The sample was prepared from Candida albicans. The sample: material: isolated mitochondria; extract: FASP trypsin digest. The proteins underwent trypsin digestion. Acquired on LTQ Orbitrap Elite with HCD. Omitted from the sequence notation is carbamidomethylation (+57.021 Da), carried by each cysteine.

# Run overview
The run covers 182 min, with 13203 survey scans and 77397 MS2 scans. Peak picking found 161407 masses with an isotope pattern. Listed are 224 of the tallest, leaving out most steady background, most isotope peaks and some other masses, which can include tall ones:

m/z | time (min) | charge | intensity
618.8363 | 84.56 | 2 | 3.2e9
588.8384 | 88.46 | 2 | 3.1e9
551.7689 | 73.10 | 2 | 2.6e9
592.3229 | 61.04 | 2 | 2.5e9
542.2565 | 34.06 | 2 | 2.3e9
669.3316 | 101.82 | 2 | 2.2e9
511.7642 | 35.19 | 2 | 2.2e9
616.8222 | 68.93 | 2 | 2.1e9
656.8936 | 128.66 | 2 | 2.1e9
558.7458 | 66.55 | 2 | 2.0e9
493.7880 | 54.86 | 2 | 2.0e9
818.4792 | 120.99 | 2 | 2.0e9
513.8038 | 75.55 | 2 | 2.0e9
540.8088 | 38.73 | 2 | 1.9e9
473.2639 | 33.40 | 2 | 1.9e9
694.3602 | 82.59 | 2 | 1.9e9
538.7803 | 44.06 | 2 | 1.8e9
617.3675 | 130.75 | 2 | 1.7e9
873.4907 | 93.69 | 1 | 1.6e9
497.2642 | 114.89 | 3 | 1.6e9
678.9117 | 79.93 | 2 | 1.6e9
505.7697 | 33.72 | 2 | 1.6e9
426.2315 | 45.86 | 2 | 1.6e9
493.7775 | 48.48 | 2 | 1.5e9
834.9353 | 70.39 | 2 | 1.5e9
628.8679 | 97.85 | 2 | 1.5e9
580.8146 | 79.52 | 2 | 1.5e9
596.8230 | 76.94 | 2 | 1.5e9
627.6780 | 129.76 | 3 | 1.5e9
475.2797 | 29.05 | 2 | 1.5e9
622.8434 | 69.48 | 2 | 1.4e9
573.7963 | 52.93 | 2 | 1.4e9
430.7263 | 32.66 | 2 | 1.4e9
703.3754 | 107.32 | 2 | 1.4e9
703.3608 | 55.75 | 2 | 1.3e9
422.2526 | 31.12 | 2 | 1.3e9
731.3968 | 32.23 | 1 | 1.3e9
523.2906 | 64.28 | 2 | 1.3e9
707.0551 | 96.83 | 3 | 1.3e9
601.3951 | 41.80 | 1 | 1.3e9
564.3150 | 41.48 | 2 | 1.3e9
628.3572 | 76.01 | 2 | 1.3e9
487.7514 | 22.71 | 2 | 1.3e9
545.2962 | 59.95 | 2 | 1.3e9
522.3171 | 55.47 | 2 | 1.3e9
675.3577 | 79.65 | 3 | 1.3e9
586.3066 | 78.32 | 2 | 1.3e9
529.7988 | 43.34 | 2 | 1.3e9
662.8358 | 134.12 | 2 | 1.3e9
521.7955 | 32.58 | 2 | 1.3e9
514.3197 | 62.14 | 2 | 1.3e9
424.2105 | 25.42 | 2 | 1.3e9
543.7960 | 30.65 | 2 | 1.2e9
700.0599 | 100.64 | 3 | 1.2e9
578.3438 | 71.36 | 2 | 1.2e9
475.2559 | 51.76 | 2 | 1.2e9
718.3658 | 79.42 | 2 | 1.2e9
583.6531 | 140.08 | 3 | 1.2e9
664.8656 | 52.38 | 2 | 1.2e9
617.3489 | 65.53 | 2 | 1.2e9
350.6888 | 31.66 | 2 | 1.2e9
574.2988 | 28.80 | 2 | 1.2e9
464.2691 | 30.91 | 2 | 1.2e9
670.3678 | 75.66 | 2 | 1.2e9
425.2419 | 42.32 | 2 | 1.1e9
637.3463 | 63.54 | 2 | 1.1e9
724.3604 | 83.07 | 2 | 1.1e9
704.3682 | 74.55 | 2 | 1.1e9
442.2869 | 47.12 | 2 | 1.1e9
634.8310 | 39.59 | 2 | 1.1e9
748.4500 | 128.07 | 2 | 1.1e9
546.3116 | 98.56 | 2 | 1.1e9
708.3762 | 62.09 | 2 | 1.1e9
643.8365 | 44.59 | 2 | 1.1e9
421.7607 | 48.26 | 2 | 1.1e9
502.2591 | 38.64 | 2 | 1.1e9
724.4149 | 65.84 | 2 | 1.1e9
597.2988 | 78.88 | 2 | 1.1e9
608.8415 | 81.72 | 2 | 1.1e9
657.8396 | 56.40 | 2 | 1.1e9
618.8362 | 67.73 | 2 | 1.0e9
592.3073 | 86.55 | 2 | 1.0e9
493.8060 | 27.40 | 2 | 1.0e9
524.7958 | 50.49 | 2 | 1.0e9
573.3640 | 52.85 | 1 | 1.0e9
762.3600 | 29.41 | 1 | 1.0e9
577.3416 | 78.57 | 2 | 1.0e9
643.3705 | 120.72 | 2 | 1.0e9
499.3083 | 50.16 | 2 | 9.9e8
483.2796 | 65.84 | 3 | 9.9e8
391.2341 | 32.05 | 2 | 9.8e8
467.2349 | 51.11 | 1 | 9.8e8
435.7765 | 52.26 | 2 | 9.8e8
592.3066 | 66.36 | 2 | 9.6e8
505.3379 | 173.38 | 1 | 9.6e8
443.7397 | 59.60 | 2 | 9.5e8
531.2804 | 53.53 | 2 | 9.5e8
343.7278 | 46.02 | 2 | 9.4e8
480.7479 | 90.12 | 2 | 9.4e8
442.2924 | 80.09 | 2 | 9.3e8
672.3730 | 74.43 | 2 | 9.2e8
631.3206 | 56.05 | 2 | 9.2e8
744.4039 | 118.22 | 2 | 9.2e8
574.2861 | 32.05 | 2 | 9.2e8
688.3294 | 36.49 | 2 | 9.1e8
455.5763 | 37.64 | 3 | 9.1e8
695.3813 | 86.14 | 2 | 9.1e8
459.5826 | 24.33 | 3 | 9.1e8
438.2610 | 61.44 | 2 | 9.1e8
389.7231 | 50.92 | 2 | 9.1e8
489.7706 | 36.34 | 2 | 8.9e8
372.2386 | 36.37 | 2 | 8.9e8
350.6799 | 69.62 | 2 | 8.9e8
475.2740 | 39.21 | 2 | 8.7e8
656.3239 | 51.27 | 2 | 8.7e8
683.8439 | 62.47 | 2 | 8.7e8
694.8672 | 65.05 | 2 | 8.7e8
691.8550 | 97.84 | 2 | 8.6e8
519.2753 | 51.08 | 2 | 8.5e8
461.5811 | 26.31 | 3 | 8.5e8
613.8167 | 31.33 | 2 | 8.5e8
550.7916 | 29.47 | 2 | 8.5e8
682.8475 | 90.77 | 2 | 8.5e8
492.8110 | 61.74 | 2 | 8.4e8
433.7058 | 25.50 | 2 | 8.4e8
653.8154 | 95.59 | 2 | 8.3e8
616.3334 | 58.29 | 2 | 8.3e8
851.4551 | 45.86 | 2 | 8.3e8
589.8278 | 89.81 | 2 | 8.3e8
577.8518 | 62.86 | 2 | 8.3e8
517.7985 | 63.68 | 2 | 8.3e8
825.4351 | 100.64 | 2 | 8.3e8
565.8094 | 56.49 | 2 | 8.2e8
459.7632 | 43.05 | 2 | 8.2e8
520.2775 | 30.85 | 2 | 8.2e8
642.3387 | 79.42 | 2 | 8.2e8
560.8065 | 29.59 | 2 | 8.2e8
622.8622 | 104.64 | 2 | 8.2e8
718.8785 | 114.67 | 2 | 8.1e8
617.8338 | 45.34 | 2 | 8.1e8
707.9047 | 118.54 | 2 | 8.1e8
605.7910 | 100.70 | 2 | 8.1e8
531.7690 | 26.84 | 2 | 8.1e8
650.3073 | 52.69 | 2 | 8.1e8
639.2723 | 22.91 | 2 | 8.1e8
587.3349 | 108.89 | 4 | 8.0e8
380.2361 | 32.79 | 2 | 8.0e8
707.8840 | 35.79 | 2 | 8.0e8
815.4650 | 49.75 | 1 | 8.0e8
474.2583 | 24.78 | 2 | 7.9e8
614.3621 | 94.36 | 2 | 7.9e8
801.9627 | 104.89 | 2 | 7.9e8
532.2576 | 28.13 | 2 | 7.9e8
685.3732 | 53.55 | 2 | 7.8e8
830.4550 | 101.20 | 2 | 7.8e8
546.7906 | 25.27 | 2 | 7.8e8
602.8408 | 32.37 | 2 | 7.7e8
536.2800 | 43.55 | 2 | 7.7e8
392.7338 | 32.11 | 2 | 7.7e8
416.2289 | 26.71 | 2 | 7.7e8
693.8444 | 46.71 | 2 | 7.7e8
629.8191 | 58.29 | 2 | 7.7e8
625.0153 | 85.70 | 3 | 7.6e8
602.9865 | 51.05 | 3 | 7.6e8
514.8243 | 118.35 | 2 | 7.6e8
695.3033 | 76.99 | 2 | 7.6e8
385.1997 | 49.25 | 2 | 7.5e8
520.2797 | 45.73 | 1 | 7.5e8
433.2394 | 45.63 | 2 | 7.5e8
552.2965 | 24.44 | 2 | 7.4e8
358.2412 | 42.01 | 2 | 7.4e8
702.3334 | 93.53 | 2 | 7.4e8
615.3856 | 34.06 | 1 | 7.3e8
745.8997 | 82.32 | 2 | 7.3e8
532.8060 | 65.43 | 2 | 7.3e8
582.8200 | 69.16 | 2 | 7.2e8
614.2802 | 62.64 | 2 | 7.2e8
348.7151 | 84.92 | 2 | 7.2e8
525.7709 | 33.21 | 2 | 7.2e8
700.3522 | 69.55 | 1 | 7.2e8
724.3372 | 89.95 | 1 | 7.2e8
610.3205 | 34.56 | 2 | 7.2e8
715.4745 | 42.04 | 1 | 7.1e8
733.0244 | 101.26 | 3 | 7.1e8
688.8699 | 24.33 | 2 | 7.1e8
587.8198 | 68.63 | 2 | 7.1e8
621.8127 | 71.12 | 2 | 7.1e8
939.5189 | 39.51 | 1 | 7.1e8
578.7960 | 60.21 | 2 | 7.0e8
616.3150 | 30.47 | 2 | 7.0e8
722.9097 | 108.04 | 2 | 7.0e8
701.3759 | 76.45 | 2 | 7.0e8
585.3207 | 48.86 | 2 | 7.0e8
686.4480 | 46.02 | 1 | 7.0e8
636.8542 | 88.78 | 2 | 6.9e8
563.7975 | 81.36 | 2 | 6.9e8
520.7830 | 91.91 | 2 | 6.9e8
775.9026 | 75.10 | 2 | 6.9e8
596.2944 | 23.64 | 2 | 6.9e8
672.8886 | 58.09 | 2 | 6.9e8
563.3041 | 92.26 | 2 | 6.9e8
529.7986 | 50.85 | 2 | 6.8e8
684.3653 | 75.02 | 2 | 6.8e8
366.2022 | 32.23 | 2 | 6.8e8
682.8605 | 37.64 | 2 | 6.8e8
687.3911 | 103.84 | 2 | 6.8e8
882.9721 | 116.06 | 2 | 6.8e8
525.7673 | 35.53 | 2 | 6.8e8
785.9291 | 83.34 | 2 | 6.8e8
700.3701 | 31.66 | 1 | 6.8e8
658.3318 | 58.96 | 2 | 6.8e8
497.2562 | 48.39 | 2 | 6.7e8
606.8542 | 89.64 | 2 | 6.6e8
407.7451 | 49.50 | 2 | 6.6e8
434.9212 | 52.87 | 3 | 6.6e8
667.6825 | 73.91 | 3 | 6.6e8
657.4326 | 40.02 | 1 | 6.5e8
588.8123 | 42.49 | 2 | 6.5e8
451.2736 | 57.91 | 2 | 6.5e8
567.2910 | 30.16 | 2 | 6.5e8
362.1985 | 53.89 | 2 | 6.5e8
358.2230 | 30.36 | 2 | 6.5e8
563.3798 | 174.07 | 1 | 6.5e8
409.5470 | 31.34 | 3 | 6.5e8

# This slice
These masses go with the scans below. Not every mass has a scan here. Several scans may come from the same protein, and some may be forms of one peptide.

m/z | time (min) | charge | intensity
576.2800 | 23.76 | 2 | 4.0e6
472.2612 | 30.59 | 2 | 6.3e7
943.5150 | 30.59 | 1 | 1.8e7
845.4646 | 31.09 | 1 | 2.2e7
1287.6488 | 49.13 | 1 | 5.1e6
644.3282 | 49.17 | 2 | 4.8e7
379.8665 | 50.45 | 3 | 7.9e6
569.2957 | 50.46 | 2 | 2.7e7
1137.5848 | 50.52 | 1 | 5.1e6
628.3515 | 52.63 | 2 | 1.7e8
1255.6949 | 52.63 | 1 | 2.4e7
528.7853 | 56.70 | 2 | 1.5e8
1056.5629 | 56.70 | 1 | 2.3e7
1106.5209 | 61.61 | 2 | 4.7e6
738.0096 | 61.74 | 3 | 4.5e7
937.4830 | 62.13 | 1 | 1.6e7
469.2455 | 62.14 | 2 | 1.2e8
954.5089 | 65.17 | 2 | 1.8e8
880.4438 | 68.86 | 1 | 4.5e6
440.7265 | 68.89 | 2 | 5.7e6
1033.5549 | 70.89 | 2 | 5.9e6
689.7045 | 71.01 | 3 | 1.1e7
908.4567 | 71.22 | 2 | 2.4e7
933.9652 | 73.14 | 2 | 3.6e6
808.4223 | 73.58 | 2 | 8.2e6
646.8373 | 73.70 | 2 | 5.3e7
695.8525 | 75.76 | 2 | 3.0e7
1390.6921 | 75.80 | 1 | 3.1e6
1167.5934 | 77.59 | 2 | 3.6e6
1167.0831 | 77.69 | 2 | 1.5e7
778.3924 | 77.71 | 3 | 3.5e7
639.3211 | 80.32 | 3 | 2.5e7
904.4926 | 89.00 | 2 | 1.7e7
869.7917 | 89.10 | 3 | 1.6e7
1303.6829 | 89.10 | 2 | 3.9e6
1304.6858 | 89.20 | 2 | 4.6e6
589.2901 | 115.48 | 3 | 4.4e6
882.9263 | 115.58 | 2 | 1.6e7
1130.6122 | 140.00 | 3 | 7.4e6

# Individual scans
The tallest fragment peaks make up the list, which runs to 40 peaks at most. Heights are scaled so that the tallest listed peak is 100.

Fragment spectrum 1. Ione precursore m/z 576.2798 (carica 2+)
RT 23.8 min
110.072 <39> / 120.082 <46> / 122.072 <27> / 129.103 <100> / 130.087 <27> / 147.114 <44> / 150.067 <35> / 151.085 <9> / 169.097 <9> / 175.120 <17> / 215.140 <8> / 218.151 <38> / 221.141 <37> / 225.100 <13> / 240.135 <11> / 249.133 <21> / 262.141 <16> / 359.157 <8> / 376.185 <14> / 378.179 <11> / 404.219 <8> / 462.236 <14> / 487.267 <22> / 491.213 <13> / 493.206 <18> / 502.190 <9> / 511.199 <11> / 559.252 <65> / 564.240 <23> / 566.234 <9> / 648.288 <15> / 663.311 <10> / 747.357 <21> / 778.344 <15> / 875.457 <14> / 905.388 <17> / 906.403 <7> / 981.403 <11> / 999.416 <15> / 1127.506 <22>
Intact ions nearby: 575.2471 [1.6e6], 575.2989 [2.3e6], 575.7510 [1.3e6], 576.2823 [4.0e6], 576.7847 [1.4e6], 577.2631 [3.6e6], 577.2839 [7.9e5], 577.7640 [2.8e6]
Assignments: 147.114 y1 | 218.151 y2 | 404.219 y4 | 648.288 y6 | 747.357 y7 | 875.457 y8 | 129.103 y1-H2O | 130.087 y1-NH3 | 120.082 F immonium
Candidates, best first: {"FEKVEDADAK": "90%"}

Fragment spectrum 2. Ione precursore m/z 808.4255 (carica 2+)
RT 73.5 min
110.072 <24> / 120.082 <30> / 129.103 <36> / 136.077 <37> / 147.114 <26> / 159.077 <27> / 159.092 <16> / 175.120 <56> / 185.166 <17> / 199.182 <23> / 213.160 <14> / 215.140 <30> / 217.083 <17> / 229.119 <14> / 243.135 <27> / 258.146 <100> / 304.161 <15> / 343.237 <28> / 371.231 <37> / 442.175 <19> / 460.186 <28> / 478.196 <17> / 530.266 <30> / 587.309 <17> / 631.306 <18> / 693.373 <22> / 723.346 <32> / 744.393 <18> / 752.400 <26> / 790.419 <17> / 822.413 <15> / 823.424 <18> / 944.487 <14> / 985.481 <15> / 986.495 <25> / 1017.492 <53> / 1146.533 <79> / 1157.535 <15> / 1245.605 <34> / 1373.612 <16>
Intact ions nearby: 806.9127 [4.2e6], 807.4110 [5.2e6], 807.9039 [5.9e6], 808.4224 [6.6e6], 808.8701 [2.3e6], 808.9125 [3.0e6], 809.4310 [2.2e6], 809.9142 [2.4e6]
Assignments: 175.120 y1 | 304.161 y2 | 631.306 y5 | 744.393 y6 | 1017.492 y9 | 1146.533 y10 | 1245.605 y11 | 159.077 b2 | 258.146 b3 | 371.231 b4 | 343.237 a4 | 185.166 internal-VL-CO | 213.160 internal-VL | 215.140 internal-LT | 217.083 internal-SE | 229.119 internal-VE | 243.135 internal-EL
Candidates, best first: {"TGVLVEGSELTPEER": "90%"}

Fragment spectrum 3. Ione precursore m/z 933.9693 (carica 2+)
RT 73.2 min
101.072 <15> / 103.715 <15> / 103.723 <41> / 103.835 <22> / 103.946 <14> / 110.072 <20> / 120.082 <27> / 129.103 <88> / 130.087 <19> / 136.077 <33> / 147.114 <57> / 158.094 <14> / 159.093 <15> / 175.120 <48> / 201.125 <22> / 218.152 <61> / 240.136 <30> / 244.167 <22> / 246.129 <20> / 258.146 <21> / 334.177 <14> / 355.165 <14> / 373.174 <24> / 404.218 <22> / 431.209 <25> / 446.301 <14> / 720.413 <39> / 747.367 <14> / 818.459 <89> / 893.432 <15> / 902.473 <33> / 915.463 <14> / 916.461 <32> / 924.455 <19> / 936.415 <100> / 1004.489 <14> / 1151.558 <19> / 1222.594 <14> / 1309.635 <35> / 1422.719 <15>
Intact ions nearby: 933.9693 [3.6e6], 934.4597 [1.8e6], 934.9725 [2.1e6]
Assignments: 147.114 y1 | 218.152 y2 | 404.218 y4 | 1004.489 y9 | 1151.558 y10 | 1222.594 y11 | 1309.635 y12 | 1422.719 y13 | 258.146 b2 | 373.174 b3 | 129.103 y1-H2O | 130.087 y1-NH3 | 201.125 y2-NH3 | 240.136 b2-H2O | 355.165 b3-H2O | 924.455 parent-H2O++ | 120.082 F immonium
Candidates, best first: {"EKDALSAFEKVEDADAK picked at isotope +1": "99%"}

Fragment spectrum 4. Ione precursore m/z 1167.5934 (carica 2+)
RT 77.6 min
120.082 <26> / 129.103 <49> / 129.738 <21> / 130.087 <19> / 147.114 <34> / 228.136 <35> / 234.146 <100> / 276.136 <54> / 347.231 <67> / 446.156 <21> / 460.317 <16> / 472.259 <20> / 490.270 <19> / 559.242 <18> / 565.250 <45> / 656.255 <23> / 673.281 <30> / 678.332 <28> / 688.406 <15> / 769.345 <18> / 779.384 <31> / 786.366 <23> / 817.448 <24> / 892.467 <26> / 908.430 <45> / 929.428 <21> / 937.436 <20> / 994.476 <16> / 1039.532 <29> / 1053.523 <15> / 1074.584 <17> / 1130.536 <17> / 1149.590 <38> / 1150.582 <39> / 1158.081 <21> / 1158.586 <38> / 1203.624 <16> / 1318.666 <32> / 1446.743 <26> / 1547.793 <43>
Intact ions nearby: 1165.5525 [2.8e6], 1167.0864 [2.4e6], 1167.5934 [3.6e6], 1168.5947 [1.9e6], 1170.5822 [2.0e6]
Assignments: 147.114 y1 | 234.146 y2 | 347.231 y3 | 460.317 y4 | 688.406 y6 | 817.448 y7 | 1074.584 y10 | 1203.624 y11 | 1318.666 y12 | 1446.743 y13 | 1547.793 y14 | 1053.523 y19++ | 228.136 b2 | 559.242 b5 | 673.281 b6 | 786.366 b7 | 1130.536 b10 | 937.436 b17++ | 129.103 y1-H2O | 130.087 y1-NH3 | 656.255 b6-NH3 | 769.345 b7-NH3 | 1158.081 parent-H2O++ | 1158.586 parent-NH3++ | 446.156 internal-NSDE
Candidates, best first: {"INSDENITKDESGIENNIISK picked at isotope +1": "90%"}

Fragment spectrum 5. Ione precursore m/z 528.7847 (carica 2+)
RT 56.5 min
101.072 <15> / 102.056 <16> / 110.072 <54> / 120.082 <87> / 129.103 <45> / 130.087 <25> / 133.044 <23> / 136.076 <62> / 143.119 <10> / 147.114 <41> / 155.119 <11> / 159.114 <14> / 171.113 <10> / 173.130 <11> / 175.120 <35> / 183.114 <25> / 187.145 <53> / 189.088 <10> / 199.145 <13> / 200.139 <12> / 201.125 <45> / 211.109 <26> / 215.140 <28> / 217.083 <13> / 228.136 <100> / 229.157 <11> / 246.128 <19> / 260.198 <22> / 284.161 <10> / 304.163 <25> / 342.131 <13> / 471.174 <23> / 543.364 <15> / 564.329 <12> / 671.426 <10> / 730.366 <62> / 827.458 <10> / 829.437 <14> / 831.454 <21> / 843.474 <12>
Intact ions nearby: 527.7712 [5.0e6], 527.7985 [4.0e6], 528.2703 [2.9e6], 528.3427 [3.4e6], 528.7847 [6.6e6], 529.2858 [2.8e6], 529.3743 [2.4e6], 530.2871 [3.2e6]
Assignments: 147.114 y1 | 260.198 y2 | 730.366 y6 | 829.437 y7 | 228.136 b2 | 129.103 y1-H2O | 130.087 y1-NH3 | 211.109 b2-NH3 | 200.139 a2 | 342.131 internal-PED | 471.174 internal-PEDE | 102.056 E immonium
Candidates, best first: {"INVPEDELK": "99%"}

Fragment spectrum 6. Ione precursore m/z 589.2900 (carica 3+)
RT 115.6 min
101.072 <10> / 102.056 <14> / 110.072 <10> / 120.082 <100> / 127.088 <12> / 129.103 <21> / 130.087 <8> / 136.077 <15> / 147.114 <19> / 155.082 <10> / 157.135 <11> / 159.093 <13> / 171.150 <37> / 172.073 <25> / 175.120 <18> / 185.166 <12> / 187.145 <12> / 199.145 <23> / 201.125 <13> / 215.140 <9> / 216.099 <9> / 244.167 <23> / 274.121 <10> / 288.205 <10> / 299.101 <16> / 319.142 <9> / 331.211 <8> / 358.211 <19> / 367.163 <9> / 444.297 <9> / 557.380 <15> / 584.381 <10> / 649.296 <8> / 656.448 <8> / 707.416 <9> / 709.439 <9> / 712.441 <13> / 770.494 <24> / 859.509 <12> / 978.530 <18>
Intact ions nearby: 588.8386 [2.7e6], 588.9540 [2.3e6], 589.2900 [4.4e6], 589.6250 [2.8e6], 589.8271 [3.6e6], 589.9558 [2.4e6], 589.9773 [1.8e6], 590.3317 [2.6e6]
Assignments: 147.114 y1 | 649.296 y5 | 155.082 b2 | 129.103 y1-H2O | 130.087 y1-NH3 | 127.088 a2 | 102.056 E immonium | 120.082 F immonium | 159.093 W immonium
Candidates, best first: {"GPEDVIVTGTFDNWSK picked at isotope +1": "60%"}

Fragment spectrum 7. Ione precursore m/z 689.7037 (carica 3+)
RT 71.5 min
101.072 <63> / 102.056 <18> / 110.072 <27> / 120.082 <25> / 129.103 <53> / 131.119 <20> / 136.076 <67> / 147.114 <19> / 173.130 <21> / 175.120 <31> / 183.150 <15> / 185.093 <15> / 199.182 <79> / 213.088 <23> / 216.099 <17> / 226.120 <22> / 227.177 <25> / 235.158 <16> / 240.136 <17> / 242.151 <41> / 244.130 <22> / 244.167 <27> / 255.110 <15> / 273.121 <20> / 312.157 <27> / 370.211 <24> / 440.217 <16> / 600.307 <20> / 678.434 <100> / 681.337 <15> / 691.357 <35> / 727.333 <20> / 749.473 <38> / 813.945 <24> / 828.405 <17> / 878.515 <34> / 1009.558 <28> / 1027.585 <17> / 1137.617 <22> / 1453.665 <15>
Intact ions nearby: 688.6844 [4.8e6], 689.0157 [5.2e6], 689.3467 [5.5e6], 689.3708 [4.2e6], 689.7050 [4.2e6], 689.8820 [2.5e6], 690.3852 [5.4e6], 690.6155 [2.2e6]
Assignments: 147.114 y1 | 244.167 y2 | 1027.585 y9 | 813.945 y14++ | 213.088 b2 | 312.157 b3 | 440.217 b4 | 129.103 y1-H2O | 242.151 y4-H2O++ | 185.093 a2 | 600.307 internal-PPIYE | 101.072 Q immonium | 102.056 E immonium | 136.076 Y immonium
Candidates, best first: {"DPVQPPIYEPQTSIEKPK picked at isotope +1": "90%"}

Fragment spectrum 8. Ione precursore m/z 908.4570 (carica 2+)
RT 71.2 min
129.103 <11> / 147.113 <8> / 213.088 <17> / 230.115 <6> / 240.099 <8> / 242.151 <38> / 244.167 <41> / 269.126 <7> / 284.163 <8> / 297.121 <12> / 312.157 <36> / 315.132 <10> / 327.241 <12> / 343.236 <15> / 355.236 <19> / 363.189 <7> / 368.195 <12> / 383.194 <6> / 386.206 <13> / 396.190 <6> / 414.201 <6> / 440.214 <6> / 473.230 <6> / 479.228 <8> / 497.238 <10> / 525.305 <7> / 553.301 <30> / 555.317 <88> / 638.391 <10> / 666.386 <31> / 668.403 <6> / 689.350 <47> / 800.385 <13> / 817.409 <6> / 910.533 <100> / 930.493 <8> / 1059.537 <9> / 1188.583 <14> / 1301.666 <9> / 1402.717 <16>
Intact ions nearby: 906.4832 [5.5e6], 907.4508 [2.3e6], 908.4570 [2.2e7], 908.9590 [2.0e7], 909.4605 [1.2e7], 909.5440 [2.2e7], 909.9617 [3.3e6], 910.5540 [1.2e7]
Assignments: 147.113 y1 | 363.189 y3 | 689.350 y6 | 817.409 y7 | 930.493 y8 | 1059.537 y9 | 1188.583 y10 | 1301.666 y11 | 1402.717 y12 | 315.132 b4 | 414.201 b5 | 129.103 y1-H2O | 800.385 y7-NH3 | 240.099 b3-H2O | 297.121 b4-H2O | 396.190 b5-H2O | 497.238 b6-H2O | 230.115 a3 | 386.206 a5 | 473.230 internal-TLEE
Candidates, best first: {"EGAGVTLEEIQPTQSEK": "99%"}

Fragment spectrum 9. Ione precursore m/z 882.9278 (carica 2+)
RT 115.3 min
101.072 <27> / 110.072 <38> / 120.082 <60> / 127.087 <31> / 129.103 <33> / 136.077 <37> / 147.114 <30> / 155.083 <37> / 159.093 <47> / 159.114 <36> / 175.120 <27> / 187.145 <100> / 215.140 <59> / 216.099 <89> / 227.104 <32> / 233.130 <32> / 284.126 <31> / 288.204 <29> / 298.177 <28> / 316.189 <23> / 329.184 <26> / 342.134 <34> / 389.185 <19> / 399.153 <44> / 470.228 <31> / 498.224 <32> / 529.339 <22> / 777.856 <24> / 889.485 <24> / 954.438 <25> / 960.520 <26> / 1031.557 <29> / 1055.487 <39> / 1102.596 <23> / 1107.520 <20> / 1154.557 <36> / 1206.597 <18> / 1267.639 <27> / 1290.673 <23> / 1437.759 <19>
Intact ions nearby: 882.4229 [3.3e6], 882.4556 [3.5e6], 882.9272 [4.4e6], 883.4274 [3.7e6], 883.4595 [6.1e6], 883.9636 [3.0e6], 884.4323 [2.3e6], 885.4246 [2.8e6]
Assignments: 147.114 y1 | 954.438 y8 | 1055.487 y9 | 1154.557 y10 | 1267.639 y11 | 155.083 b2 | 284.126 b3 | 399.153 b4 | 498.224 b5 | 129.103 y1-H2O | 127.087 a2 | 470.228 a5 | 342.134 internal-PED | 120.082 F immonium | 159.093 W immonium
Candidates, best first: {"GPEDVIVTGTFDNWSK": "99%"}

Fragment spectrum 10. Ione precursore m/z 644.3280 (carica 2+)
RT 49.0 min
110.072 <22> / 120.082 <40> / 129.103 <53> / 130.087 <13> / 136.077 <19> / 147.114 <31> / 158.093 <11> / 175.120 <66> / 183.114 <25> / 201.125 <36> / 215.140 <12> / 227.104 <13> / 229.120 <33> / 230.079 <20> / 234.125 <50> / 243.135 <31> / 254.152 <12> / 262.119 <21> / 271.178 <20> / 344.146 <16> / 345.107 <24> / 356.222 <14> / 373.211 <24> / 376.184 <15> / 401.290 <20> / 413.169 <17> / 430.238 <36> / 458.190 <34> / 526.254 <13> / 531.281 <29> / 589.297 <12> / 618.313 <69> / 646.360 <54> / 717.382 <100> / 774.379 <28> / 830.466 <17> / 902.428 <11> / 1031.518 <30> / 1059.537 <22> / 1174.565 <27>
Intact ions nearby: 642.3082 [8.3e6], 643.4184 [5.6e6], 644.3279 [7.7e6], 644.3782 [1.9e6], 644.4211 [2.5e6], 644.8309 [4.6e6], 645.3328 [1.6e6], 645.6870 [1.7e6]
Assignments: 147.114 y1 | 373.211 y3 | 531.281 y5 | 618.313 y6 | 717.382 y7 | 830.466 y8 | 1059.537 y10 | 1174.565 y11 | 229.120 b2 | 344.146 b3 | 458.190 b4 | 129.103 y1-H2O | 130.087 y1-NH3 | 201.125 a2 | 227.104 internal-PE | 230.079 internal-DN | 345.107 internal-DDN
Candidates, best first: {"IDDNIVSTGPEK": "99%"}

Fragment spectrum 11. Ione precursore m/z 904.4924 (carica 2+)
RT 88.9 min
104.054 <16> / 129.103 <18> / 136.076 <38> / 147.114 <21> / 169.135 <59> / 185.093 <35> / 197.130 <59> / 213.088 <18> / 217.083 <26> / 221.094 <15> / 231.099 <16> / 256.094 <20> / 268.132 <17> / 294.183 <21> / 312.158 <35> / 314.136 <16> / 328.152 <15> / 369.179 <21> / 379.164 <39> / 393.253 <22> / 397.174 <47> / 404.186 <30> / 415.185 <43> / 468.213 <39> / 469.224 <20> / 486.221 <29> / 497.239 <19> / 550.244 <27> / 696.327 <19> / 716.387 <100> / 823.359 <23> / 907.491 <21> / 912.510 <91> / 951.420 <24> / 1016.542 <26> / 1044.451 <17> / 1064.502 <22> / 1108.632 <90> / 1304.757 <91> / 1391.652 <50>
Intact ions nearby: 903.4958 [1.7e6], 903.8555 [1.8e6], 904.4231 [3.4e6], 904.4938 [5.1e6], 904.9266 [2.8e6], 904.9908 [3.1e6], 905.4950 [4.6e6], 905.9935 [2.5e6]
Assignments: 147.114 y1 | 716.387 y6 | 912.510 y8 | 1108.632 y10 | 1304.757 y12 | 231.099 b2 | 129.103 y1-H2O | 213.088 b2-H2O | 314.136 b3-H2O | 415.185 b4-H2O | 486.221 b5-H2O | 294.183 internal-PVP | 393.253 internal-PVPV
Candidates, best first: {"ETTTAPVPVPVPIEETK": "90%"}
Probable co-eluting peptide: DTLSPTELQCISQCR/2 at m/z 904.42, with 217.083 b2 | 550.244 y4 | 823.359 y6 | 951.420 y7 | 1064.502 y8 | 1391.652 y11

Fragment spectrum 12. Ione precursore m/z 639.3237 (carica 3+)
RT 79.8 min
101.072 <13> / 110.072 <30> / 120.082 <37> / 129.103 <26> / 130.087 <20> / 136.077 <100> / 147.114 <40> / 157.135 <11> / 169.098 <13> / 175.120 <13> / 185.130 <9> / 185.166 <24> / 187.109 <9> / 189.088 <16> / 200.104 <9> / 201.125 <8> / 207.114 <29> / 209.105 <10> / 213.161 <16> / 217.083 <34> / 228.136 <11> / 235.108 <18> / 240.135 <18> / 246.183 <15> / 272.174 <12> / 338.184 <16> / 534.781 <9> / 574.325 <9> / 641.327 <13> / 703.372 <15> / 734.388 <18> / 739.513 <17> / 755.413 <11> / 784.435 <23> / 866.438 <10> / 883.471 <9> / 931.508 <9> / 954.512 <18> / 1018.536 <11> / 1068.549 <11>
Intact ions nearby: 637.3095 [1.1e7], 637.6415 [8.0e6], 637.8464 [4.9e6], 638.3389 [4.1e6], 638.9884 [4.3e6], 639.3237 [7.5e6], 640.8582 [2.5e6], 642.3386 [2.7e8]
Assignments: nothing assigned
Candidates, best first: not identified

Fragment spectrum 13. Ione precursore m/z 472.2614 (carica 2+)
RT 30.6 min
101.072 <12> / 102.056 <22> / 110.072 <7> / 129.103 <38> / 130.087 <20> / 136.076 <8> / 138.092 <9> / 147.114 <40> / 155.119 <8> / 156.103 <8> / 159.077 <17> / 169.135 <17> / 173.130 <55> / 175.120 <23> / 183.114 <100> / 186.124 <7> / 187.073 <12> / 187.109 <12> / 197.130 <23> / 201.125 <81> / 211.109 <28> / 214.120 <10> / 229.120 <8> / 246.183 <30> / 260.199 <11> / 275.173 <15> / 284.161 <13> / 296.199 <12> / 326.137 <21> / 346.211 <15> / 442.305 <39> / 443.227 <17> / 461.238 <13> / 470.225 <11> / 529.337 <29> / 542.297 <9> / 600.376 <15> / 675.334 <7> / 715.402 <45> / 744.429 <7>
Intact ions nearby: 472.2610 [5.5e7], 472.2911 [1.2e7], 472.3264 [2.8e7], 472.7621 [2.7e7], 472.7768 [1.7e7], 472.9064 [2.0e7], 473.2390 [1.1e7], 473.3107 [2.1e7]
Assignments: 147.114 y1 | 246.183 y2 | 442.305 y4 | 529.337 y5 | 600.376 y6 | 715.402 y7 | 229.120 b2 | 129.103 y1-H2O | 130.087 y1-NH3 | 211.109 b2-H2O | 326.137 b3-H2O | 102.056 a1 | 201.125 a2 | 159.077 internal-AS | 169.135 internal-PV-CO | 187.073 internal-DA | 197.130 internal-PV | 284.161 internal-SPV | 296.199 internal-PVV
Candidates, best first: {"EVDASPVVK": "99%"}

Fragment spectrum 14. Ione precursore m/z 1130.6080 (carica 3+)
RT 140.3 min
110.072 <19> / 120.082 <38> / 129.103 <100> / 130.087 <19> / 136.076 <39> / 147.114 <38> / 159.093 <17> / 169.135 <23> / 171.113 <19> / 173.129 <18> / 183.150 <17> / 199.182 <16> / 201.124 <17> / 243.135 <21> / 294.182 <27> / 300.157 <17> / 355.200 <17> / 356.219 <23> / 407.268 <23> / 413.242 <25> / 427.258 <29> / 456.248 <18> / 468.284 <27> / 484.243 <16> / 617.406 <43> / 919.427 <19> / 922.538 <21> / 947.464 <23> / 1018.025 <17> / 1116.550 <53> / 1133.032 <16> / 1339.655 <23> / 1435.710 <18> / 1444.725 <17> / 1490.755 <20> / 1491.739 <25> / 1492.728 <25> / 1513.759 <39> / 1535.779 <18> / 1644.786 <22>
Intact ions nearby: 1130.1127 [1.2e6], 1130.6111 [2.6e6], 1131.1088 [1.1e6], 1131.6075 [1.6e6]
Assignments: 147.114 y1 | 1116.550 y10 | 1513.759 y14 | 243.135 b2 | 356.219 b3 | 427.258 b4 | 129.103 y1-H2O | 130.087 y1-NH3 | 300.157 internal-TTP | 355.200 internal-PGSL | 468.284 internal-PGSLI | 484.243 internal-PESGL
Candidates, best first: {"ELIAVPGSLIPESGLPVTTPTAQPVSDNQDTLK picked at isotope +2": "60%"}

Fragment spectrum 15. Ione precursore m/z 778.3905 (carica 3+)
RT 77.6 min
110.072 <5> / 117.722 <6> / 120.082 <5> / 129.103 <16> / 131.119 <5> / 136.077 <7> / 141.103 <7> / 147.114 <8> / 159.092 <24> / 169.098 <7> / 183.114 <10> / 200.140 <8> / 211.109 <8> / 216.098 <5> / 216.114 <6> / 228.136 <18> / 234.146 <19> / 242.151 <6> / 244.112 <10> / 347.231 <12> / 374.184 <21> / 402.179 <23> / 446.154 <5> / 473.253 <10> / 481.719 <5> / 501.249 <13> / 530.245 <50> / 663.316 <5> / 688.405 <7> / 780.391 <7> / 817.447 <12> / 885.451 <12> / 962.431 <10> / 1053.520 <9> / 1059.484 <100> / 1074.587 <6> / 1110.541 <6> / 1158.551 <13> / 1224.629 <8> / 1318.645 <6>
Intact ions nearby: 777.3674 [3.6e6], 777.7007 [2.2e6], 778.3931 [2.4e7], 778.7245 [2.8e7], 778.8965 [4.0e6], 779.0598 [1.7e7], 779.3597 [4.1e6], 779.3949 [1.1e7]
Assignments: 147.114 y1 | 234.146 y2 | 347.231 y3 | 688.405 y6 | 817.447 y7 | 1074.587 y10 | 1318.645 y12 | 1053.520 y19++ | 1110.541 y20++ | 228.136 b2 | 129.103 y1-H2O | 211.109 b2-NH3 | 200.140 a2 | 446.154 internal-NSDE
Candidates, best first: {"INSDENITKDESGIENNIISK": "90%"}

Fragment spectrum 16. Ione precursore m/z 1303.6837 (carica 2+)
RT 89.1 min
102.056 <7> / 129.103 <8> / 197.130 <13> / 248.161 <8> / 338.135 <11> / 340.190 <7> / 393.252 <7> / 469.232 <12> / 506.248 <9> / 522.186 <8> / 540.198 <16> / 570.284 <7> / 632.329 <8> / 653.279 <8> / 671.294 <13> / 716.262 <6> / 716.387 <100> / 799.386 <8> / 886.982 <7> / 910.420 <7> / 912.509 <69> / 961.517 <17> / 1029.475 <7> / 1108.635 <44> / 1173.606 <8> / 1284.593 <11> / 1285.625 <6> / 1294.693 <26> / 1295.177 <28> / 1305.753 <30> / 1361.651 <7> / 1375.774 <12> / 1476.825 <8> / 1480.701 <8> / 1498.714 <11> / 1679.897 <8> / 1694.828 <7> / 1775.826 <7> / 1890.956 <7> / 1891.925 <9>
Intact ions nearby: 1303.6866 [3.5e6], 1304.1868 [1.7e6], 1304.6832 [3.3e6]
Relative to scan 11, this peptide measures about 798.38 Da heavier. Recurring here: that scan's y6, y8 and y10. Moved by the same mass: scan 11's b2 to 1029.475 (b9 here).
Assignments: 248.161 y2 | 506.248 y4 | 716.387 y6 | 912.509 y8 | 1108.635 y10 | 1375.774 y13 | 1476.825 y14 | 671.294 b6 | 799.386 b7 | 1029.475 b9 | 1498.714 b14 | 1694.828 b16 | 1890.956 b18 | 129.103 y1-H2O | 338.135 b3-H2O | 540.198 b5-H2O | 653.279 b6-H2O | 910.420 b8-H2O | 1284.593 b12-H2O | 1480.701 b14-H2O | 102.056 a1 | 1294.693 parent-H2O++ | 1295.177 parent-NH3++ | 197.130 internal-PV | 340.190 internal-PIE | 393.252 internal-PVPV | 469.232 internal-PIEE
Candidates, best first: {"EPESDIKETTTAPVPVPVPIEETK": "90%"}

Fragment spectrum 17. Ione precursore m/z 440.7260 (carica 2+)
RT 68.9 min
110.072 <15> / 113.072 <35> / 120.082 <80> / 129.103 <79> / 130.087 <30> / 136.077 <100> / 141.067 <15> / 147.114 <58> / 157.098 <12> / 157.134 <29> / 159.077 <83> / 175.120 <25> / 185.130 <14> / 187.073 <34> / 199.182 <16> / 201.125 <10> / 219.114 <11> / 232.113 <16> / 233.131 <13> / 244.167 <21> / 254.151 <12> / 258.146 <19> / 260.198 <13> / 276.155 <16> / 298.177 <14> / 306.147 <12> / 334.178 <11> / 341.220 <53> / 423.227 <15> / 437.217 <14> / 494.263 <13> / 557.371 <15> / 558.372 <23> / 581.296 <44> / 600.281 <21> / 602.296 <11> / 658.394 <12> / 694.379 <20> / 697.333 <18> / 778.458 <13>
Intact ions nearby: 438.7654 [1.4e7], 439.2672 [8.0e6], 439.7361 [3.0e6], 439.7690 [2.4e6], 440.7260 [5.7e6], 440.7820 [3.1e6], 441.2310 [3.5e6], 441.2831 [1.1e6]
Assignments: 147.114 y1 | 276.155 y2 | 423.227 y3 | 494.263 y4 | 581.296 y5 | 694.379 y6 | 187.073 b2 | 129.103 y1-H2O | 130.087 y1-NH3 | 258.146 y2-H2O | 159.077 a2 | 306.147 internal-SAF | 120.082 F immonium
Candidates, best first: {"DALSAFEK": "99%"}

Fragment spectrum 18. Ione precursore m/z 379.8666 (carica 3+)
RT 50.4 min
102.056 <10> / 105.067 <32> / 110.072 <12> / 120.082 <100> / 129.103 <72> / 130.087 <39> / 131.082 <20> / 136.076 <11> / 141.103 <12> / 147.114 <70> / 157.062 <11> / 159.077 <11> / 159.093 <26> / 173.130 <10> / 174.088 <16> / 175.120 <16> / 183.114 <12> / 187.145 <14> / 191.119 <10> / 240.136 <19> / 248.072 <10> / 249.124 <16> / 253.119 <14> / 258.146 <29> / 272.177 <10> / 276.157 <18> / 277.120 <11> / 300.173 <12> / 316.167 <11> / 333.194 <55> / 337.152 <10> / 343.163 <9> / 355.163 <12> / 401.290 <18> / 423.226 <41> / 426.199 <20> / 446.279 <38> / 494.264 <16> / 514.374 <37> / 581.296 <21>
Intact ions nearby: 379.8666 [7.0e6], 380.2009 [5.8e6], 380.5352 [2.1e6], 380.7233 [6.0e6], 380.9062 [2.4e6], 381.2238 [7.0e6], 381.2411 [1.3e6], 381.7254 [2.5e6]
Relative to scan 17, the neutral mass is about 257.14 Da heavier. Recurring here: that scan's y1, y2, y3, y4 and y5.
Assignments: 147.114 y1 | 276.157 y2 | 423.226 y3 | 494.264 y4 | 581.296 y5 | 258.146 b2 | 129.103 y1-H2O | 130.087 y1-NH3 | 240.136 b2-H2O | 355.163 b3-H2O | 426.199 b4-H2O | 102.056 a1 | 131.082 internal-SA-CO | 159.077 internal-SA | 249.124 internal-FE-CO | 277.120 internal-FE | 120.082 F immonium
Candidates, best first: {"EKDALSAFEK": "99%"}

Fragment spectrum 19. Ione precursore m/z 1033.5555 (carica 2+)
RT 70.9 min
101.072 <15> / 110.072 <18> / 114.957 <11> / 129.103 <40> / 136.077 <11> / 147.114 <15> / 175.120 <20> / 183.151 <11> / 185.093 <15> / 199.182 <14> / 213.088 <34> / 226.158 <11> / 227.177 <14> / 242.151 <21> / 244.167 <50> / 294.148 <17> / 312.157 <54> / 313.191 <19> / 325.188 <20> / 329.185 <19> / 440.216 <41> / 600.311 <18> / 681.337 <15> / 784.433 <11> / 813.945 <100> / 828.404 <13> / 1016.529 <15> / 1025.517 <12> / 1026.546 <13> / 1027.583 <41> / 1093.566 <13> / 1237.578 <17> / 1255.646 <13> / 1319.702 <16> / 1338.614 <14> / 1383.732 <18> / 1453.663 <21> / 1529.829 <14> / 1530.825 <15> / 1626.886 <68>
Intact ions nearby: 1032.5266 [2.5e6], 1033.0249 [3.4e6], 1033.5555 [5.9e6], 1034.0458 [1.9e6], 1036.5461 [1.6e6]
Assignments: 147.114 y1 | 244.167 y2 | 1027.583 y9 | 1319.702 y11 | 1529.829 y13 | 1626.886 y14 | 813.945 y14++ | 213.088 b2 | 312.157 b3 | 440.216 b4 | 129.103 y1-H2O | 226.158 y2-H2O | 294.148 b3-H2O | 185.093 a2 | 325.188 internal-PVQ | 600.311 internal-PPIYE | 101.072 Q immonium | 136.077 Y immonium | 1530.825 y13 M+1
Candidates, best first: {"DPVQPPIYEPQTSIEKPK": "90%"}

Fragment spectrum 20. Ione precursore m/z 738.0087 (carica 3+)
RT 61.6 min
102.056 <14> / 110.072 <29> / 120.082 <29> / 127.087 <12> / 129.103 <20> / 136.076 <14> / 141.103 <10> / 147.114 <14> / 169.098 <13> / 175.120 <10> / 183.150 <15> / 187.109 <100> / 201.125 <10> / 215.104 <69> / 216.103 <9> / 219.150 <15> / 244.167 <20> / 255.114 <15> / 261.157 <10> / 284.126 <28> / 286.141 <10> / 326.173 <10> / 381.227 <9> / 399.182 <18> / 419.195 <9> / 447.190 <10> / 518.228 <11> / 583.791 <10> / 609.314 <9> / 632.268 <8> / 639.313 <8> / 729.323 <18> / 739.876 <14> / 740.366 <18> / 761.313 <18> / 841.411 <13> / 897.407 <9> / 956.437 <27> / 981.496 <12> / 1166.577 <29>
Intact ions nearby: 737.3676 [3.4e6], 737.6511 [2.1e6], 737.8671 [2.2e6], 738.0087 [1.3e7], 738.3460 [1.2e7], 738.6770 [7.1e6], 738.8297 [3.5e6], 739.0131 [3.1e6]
Assignments: 147.114 y1 | 244.167 y2 | 381.227 y3 | 639.313 y5 | 740.366 y6 | 841.411 y7 | 956.437 y8 | 1166.577 y10 | 583.791 y10++ | 215.104 b2 | 286.141 b3 | 129.103 y1-H2O | 187.109 a2 | 141.103 internal-AP-CO | 169.098 internal-AP | 284.126 internal-PAD | 326.173 internal-PID | 447.190 internal-PADY | 518.228 internal-PADYA | 632.268 internal-PADYAN | 102.056 E immonium | 110.072 H immonium | 136.076 Y immonium
Candidates, best first: {"DVAPADYANEPIDTTEEHPK": "99%"}

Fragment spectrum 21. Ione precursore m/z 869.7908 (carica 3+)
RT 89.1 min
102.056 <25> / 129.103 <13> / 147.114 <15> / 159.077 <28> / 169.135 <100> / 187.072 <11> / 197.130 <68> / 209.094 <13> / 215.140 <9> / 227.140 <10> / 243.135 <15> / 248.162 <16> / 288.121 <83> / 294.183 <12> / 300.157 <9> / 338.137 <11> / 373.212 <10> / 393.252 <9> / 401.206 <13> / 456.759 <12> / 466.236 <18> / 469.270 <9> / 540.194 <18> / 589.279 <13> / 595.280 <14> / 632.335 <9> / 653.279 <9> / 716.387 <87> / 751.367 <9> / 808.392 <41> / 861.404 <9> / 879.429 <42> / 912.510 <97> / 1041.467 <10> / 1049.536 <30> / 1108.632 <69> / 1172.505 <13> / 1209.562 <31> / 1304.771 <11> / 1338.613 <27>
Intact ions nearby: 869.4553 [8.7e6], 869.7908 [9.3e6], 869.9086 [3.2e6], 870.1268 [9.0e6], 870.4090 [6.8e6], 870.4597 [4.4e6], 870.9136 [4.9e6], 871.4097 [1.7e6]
Assignments: 147.114 y1 | 248.162 y2 | 716.387 y6 | 912.510 y8 | 456.759 y8++ | 1108.632 y10 | 129.103 y1-H2O | 209.094 b2-H2O | 338.137 b3-H2O | 540.194 b5-H2O | 653.279 b6-H2O | 102.056 a1 | 294.183 internal-PVP | 393.252 internal-PVPV
Candidates, best first: {"EPESDIKETTTAPVPVPVPIEETK picked at isotope +1": "90%"}

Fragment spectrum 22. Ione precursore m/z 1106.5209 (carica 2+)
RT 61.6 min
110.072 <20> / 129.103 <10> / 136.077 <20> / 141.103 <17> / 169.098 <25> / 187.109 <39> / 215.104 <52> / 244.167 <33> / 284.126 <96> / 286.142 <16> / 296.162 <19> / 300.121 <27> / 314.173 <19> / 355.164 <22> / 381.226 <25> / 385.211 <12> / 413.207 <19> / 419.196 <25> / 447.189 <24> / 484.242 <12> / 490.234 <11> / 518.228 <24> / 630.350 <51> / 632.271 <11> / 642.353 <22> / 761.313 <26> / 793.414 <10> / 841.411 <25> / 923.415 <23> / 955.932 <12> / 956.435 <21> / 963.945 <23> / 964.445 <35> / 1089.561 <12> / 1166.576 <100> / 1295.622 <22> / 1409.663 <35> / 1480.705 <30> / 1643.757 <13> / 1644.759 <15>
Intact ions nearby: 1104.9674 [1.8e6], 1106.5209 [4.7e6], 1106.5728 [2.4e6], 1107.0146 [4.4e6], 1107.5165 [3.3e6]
The same neutral mass as scan 20, in a different charge state and at about the same time. Recurring here: that scan's b2, b3, y2, y3, y7, y8 and y10.
Assignments: 244.167 y2 | 381.226 y3 | 841.411 y7 | 956.435 y8 | 1166.576 y10 | 1295.622 y11 | 1409.663 y12 | 1480.705 y13 | 1643.757 y14 | 963.945 y17++ | 215.104 b2 | 286.142 b3 | 129.103 y1-H2O | 187.109 a2 | 141.103 internal-AP-CO | 169.098 internal-AP | 284.126 internal-PAD | 355.164 internal-APAD | 447.189 internal-PADY | 518.228 internal-PADYA | 632.271 internal-PADYAN | 110.072 H immonium | 136.077 Y immonium | 964.445 y17++ M+1 | 1644.759 y14 M+1
Candidates, best first: {"DVAPADYANEPIDTTEEHPK": "90%"}

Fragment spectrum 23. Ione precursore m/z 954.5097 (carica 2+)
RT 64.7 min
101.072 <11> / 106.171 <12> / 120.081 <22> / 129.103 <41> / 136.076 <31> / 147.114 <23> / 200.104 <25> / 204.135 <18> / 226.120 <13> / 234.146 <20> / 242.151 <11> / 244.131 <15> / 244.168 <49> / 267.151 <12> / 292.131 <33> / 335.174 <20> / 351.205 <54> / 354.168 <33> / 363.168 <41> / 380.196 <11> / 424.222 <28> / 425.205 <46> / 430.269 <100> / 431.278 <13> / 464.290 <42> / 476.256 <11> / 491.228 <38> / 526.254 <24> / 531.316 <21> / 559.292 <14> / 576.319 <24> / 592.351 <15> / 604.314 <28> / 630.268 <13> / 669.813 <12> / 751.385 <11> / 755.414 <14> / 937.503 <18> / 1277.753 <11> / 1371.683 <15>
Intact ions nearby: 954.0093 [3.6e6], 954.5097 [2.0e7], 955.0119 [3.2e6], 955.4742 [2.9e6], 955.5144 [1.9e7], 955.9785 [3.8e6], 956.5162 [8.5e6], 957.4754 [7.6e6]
Assignments: 147.114 y1 | 244.168 y2 | 1277.753 y13 | 630.268 b5 | 669.813 b13++ | 129.103 y1-H2O
Candidates, best first: {"EEPHHPSLAGEPGIVIPK picked at isotope +1": "45%", "KGRLNPDQVASFLM[+15.9949]TSK": "5%"}
More than one sequence is compatible with the scan.

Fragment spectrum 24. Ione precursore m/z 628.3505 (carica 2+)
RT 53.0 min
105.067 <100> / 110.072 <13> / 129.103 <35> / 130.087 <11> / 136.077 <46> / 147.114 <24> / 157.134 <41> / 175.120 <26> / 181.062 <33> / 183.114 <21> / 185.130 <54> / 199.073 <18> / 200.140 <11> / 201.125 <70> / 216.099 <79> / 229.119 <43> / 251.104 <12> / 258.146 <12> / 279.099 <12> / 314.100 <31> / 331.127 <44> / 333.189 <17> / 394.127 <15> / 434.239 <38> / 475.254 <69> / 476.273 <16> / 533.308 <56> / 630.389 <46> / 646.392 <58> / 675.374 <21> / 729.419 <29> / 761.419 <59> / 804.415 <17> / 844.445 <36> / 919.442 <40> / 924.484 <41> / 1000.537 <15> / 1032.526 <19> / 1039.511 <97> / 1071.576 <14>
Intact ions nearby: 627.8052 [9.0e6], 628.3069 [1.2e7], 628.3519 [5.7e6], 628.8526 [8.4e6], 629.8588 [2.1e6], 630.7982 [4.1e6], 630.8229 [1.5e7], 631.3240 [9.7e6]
Assignments: 147.114 y1 | 476.273 y4 | 729.419 y7 | 844.445 y8 | 1000.537 y10 | 1071.576 y11 | 185.130 b2 | 129.103 y1-H2O | 130.087 y1-NH3 | 258.146 y2-H2O | 157.134 a2
Candidates, best first: {"LAAGVDGPVTVEK": "99%"}
Probable co-eluting peptide: SQDYDIVTGTR/2 at m/z 627.80, with 175.120 y1 | 216.099 b2 | 331.127 b3 | 333.189 y3 | 434.239 y4 | 533.308 y5 | 646.392 y6 | 761.419 y7 | 924.484 y8 | 1039.511 y9

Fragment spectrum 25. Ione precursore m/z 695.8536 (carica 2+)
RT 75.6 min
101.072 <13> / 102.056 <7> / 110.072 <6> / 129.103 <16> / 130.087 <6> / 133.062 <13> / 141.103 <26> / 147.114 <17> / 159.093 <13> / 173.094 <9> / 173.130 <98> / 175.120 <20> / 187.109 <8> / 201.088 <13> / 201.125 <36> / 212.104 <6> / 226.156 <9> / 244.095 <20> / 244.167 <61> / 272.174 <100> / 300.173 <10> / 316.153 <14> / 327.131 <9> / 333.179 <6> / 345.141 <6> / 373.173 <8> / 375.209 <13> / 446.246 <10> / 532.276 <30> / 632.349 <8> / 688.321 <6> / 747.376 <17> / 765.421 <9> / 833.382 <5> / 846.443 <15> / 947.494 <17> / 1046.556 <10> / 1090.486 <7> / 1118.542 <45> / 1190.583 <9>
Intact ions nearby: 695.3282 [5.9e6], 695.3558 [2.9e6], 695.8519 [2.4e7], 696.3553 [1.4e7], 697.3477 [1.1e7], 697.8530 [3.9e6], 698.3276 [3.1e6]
Assignments: 147.114 y1 | 244.167 y2 | 375.209 y3 | 446.246 y4 | 632.349 y6 | 747.376 y7 | 846.443 y8 | 947.494 y9 | 1190.583 y11 | 201.125 b2 | 316.153 b3 | 129.103 y1-H2O | 130.087 y1-NH3 | 226.156 y2-H2O | 173.130 a2 | 187.109 internal-SV | 244.095 internal-DQ | 327.131 internal-DQT-H2O | 345.141 internal-DQT | 373.173 internal-DSVA | 101.072 Q immonium
Candidates, best first: {"SLDQTVDSVAMPK": "99%"}

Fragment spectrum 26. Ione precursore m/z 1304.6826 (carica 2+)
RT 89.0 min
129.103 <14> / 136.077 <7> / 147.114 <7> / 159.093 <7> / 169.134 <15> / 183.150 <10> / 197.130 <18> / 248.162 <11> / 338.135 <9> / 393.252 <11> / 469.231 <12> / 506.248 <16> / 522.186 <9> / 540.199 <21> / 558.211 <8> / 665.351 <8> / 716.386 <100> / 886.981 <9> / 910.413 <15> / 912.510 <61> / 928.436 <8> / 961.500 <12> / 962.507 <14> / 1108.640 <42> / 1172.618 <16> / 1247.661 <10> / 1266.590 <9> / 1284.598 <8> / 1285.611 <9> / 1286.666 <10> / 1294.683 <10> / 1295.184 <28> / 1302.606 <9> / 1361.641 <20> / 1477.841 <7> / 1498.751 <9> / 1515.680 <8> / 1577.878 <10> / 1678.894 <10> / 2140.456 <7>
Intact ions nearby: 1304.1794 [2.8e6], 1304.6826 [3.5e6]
Assignments: 147.114 y1 | 248.162 y2 | 506.248 y4 | 716.386 y6 | 912.510 y8 | 1108.640 y10 | 1577.878 y15 | 1678.894 y16 | 558.211 b5 | 928.436 b8 | 1302.606 b12 | 1498.751 b14 | 129.103 y1-H2O | 338.135 b3-H2O | 540.199 b5-H2O | 910.413 b8-H2O | 1284.598 b12-H2O | 1285.611 b12-NH3 | 1294.683 parent-H2O++ | 1295.184 parent-NH3++ | 169.134 internal-PV-CO | 197.130 internal-PV | 393.252 internal-PVPV | 469.231 internal-PIEE | 665.351 internal-PVPIEE
Candidates, best first: {"EPESDIKETTTAPVPVPVPIEETK picked at isotope +2": "90%"}

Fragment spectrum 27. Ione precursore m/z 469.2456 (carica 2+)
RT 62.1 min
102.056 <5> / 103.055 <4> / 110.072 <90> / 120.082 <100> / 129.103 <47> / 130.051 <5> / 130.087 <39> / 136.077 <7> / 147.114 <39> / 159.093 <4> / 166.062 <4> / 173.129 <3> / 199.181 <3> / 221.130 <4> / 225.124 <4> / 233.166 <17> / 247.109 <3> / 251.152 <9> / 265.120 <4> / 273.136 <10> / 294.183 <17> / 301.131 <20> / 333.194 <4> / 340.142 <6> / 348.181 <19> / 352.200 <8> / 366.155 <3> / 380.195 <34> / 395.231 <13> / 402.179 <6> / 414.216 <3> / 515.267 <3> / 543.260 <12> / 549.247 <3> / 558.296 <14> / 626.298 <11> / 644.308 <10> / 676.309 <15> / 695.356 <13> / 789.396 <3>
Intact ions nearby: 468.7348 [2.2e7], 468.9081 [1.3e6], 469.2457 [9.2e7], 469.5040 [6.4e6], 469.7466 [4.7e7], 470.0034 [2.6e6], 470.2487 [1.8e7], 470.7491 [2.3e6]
Assignments: 147.114 y1 | 294.183 y2 | 395.231 y3 | 558.296 y4 | 695.356 y5 | 348.181 y5++ | 130.051 b1 | 380.195 b3 | 543.260 b4 | 644.308 b5 | 129.103 y1-H2O | 130.087 y1-NH3 | 225.124 b2-H2O | 626.298 b5-H2O | 102.056 a1 | 352.200 a3 | 515.267 a4 | 247.109 internal-YT-H2O | 251.152 internal-LH | 265.120 internal-YT | 273.136 internal-HY-CO | 301.131 internal-HY | 402.179 internal-HYT | 414.216 internal-LHY | 549.247 internal-HYTF | 110.072 H immonium | 120.082 F immonium | 136.077 Y immonium
Candidates, best first: {"[+42.0106]-SLHYTFK": "99%"}

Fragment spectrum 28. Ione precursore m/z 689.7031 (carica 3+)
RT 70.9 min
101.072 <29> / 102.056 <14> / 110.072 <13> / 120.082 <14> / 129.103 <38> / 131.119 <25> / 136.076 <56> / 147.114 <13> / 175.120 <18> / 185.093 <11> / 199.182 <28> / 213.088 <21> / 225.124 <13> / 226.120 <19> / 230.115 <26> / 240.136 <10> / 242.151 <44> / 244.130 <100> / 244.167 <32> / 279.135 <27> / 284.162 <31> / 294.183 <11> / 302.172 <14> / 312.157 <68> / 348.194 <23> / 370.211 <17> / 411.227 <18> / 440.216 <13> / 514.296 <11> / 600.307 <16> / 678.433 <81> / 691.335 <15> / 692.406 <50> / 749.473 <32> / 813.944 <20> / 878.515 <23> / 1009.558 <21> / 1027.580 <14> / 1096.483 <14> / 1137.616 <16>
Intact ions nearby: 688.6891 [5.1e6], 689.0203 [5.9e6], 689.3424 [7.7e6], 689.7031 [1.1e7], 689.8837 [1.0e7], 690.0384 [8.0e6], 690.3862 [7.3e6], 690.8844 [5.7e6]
Assignments: 147.114 y1 | 244.167 y2 | 1027.580 y9 | 514.296 y9++ | 813.944 y14++ | 213.088 b2 | 312.157 b3 | 440.216 b4 | 129.103 y1-H2O | 242.151 y4-H2O++ | 185.093 a2 | 284.162 a3 | 302.172 internal-TSI | 600.307 internal-PPIYE | 101.072 Q immonium | 102.056 E immonium | 136.076 Y immonium
Candidates, best first: {"DPVQPPIYEPQTSIEKPK picked at isotope +1": "90%"}

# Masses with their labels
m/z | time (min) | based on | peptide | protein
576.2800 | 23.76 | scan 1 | FEKVEDADAK | MDG1
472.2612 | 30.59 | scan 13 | EVDASPVVK | MDG1
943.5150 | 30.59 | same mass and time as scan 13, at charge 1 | EVDASPVVK | MDG1
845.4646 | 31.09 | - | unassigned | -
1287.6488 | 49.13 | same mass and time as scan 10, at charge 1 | IDDNIVSTGPEK | MDG1
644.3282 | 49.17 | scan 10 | IDDNIVSTGPEK | MDG1
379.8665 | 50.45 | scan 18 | EKDALSAFEK | MDG1
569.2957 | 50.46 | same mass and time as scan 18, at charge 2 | EKDALSAFEK | MDG1
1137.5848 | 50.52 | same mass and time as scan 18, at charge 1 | EKDALSAFEK | MDG1
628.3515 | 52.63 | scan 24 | LAAGVDGPVTVEK | MDG1
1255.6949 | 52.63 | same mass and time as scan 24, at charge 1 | LAAGVDGPVTVEK | MDG1
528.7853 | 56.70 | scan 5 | INVPEDELK | MDG1
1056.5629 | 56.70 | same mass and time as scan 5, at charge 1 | INVPEDELK | MDG1
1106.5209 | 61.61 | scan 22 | DVAPADYANEPIDTTEEHPK | MDG1
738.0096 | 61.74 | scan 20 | DVAPADYANEPIDTTEEHPK | MDG1
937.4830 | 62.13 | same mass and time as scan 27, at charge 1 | [+42.0106]-SLHYTFK | MDG1
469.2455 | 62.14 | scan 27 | [+42.0106]-SLHYTFK | MDG1
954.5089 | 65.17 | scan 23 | EEPHHPSLAGEPGIVIPK picked at isotope +1 (only a guess) | MDG1, if the peptide is right
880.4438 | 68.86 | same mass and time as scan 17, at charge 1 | DALSAFEK | MDG1
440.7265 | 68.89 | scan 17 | DALSAFEK | MDG1
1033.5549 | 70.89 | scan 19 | DPVQPPIYEPQTSIEKPK | MDG1
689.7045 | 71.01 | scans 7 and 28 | DPVQPPIYEPQTSIEKPK picked at isotope +1 | MDG1
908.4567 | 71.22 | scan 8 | EGAGVTLEEIQPTQSEK | MDG1
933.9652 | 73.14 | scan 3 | EKDALSAFEKVEDADAK picked at isotope +1 | MDG1
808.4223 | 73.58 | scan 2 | TGVLVEGSELTPEER | MDG1
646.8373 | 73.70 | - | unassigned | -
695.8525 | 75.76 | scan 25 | SLDQTVDSVAMPK | MDG1
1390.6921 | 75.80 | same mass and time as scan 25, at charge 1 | SLDQTVDSVAMPK | MDG1
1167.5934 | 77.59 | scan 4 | INSDENITKDESGIENNIISK picked at isotope +1 | MDG1
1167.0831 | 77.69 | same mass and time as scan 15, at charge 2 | INSDENITKDESGIENNIISK | MDG1
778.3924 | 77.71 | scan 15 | INSDENITKDESGIENNIISK | MDG1
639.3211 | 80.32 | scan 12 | unassigned | -
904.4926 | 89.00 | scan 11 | ETTTAPVPVPVPIEETK | MDG1
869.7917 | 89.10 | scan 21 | EPESDIKETTTAPVPVPVPIEETK picked at isotope +1 | MDG1
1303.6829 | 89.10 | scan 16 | EPESDIKETTTAPVPVPVPIEETK | MDG1
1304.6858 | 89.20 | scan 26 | EPESDIKETTTAPVPVPVPIEETK picked at isotope +2 | MDG1
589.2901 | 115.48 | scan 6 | GPEDVIVTGTFDNWSK picked at isotope +1 (uncertain) | MDG1, if the peptide is right
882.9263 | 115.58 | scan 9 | GPEDVIVTGTFDNWSK | MDG1
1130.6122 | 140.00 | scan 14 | ELIAVPGSLIPESGLPVTTPTAQPVSDNQDTLK picked at isotope +2 (uncertain) | MDG1, if the peptide is right

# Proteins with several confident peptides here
- Scans 1, 2, 3, 4, 5, 7, 8, 9, 10, 11, 13, 15, 16, 17, 18, 19, 20, 21, 22, 24, 25, 26, 27 and 28: 18 peptides of Mdg1p (MDG1, A0A1D8PFV7). These scans cover residues 2-8, 12-27, 64-84, 146-162, 255-269, 368-385, 407-455, 486-505, 520-528, 562-578 and 587-608 of its 660 residues. Scans 6, 14 and 23 may belong here too.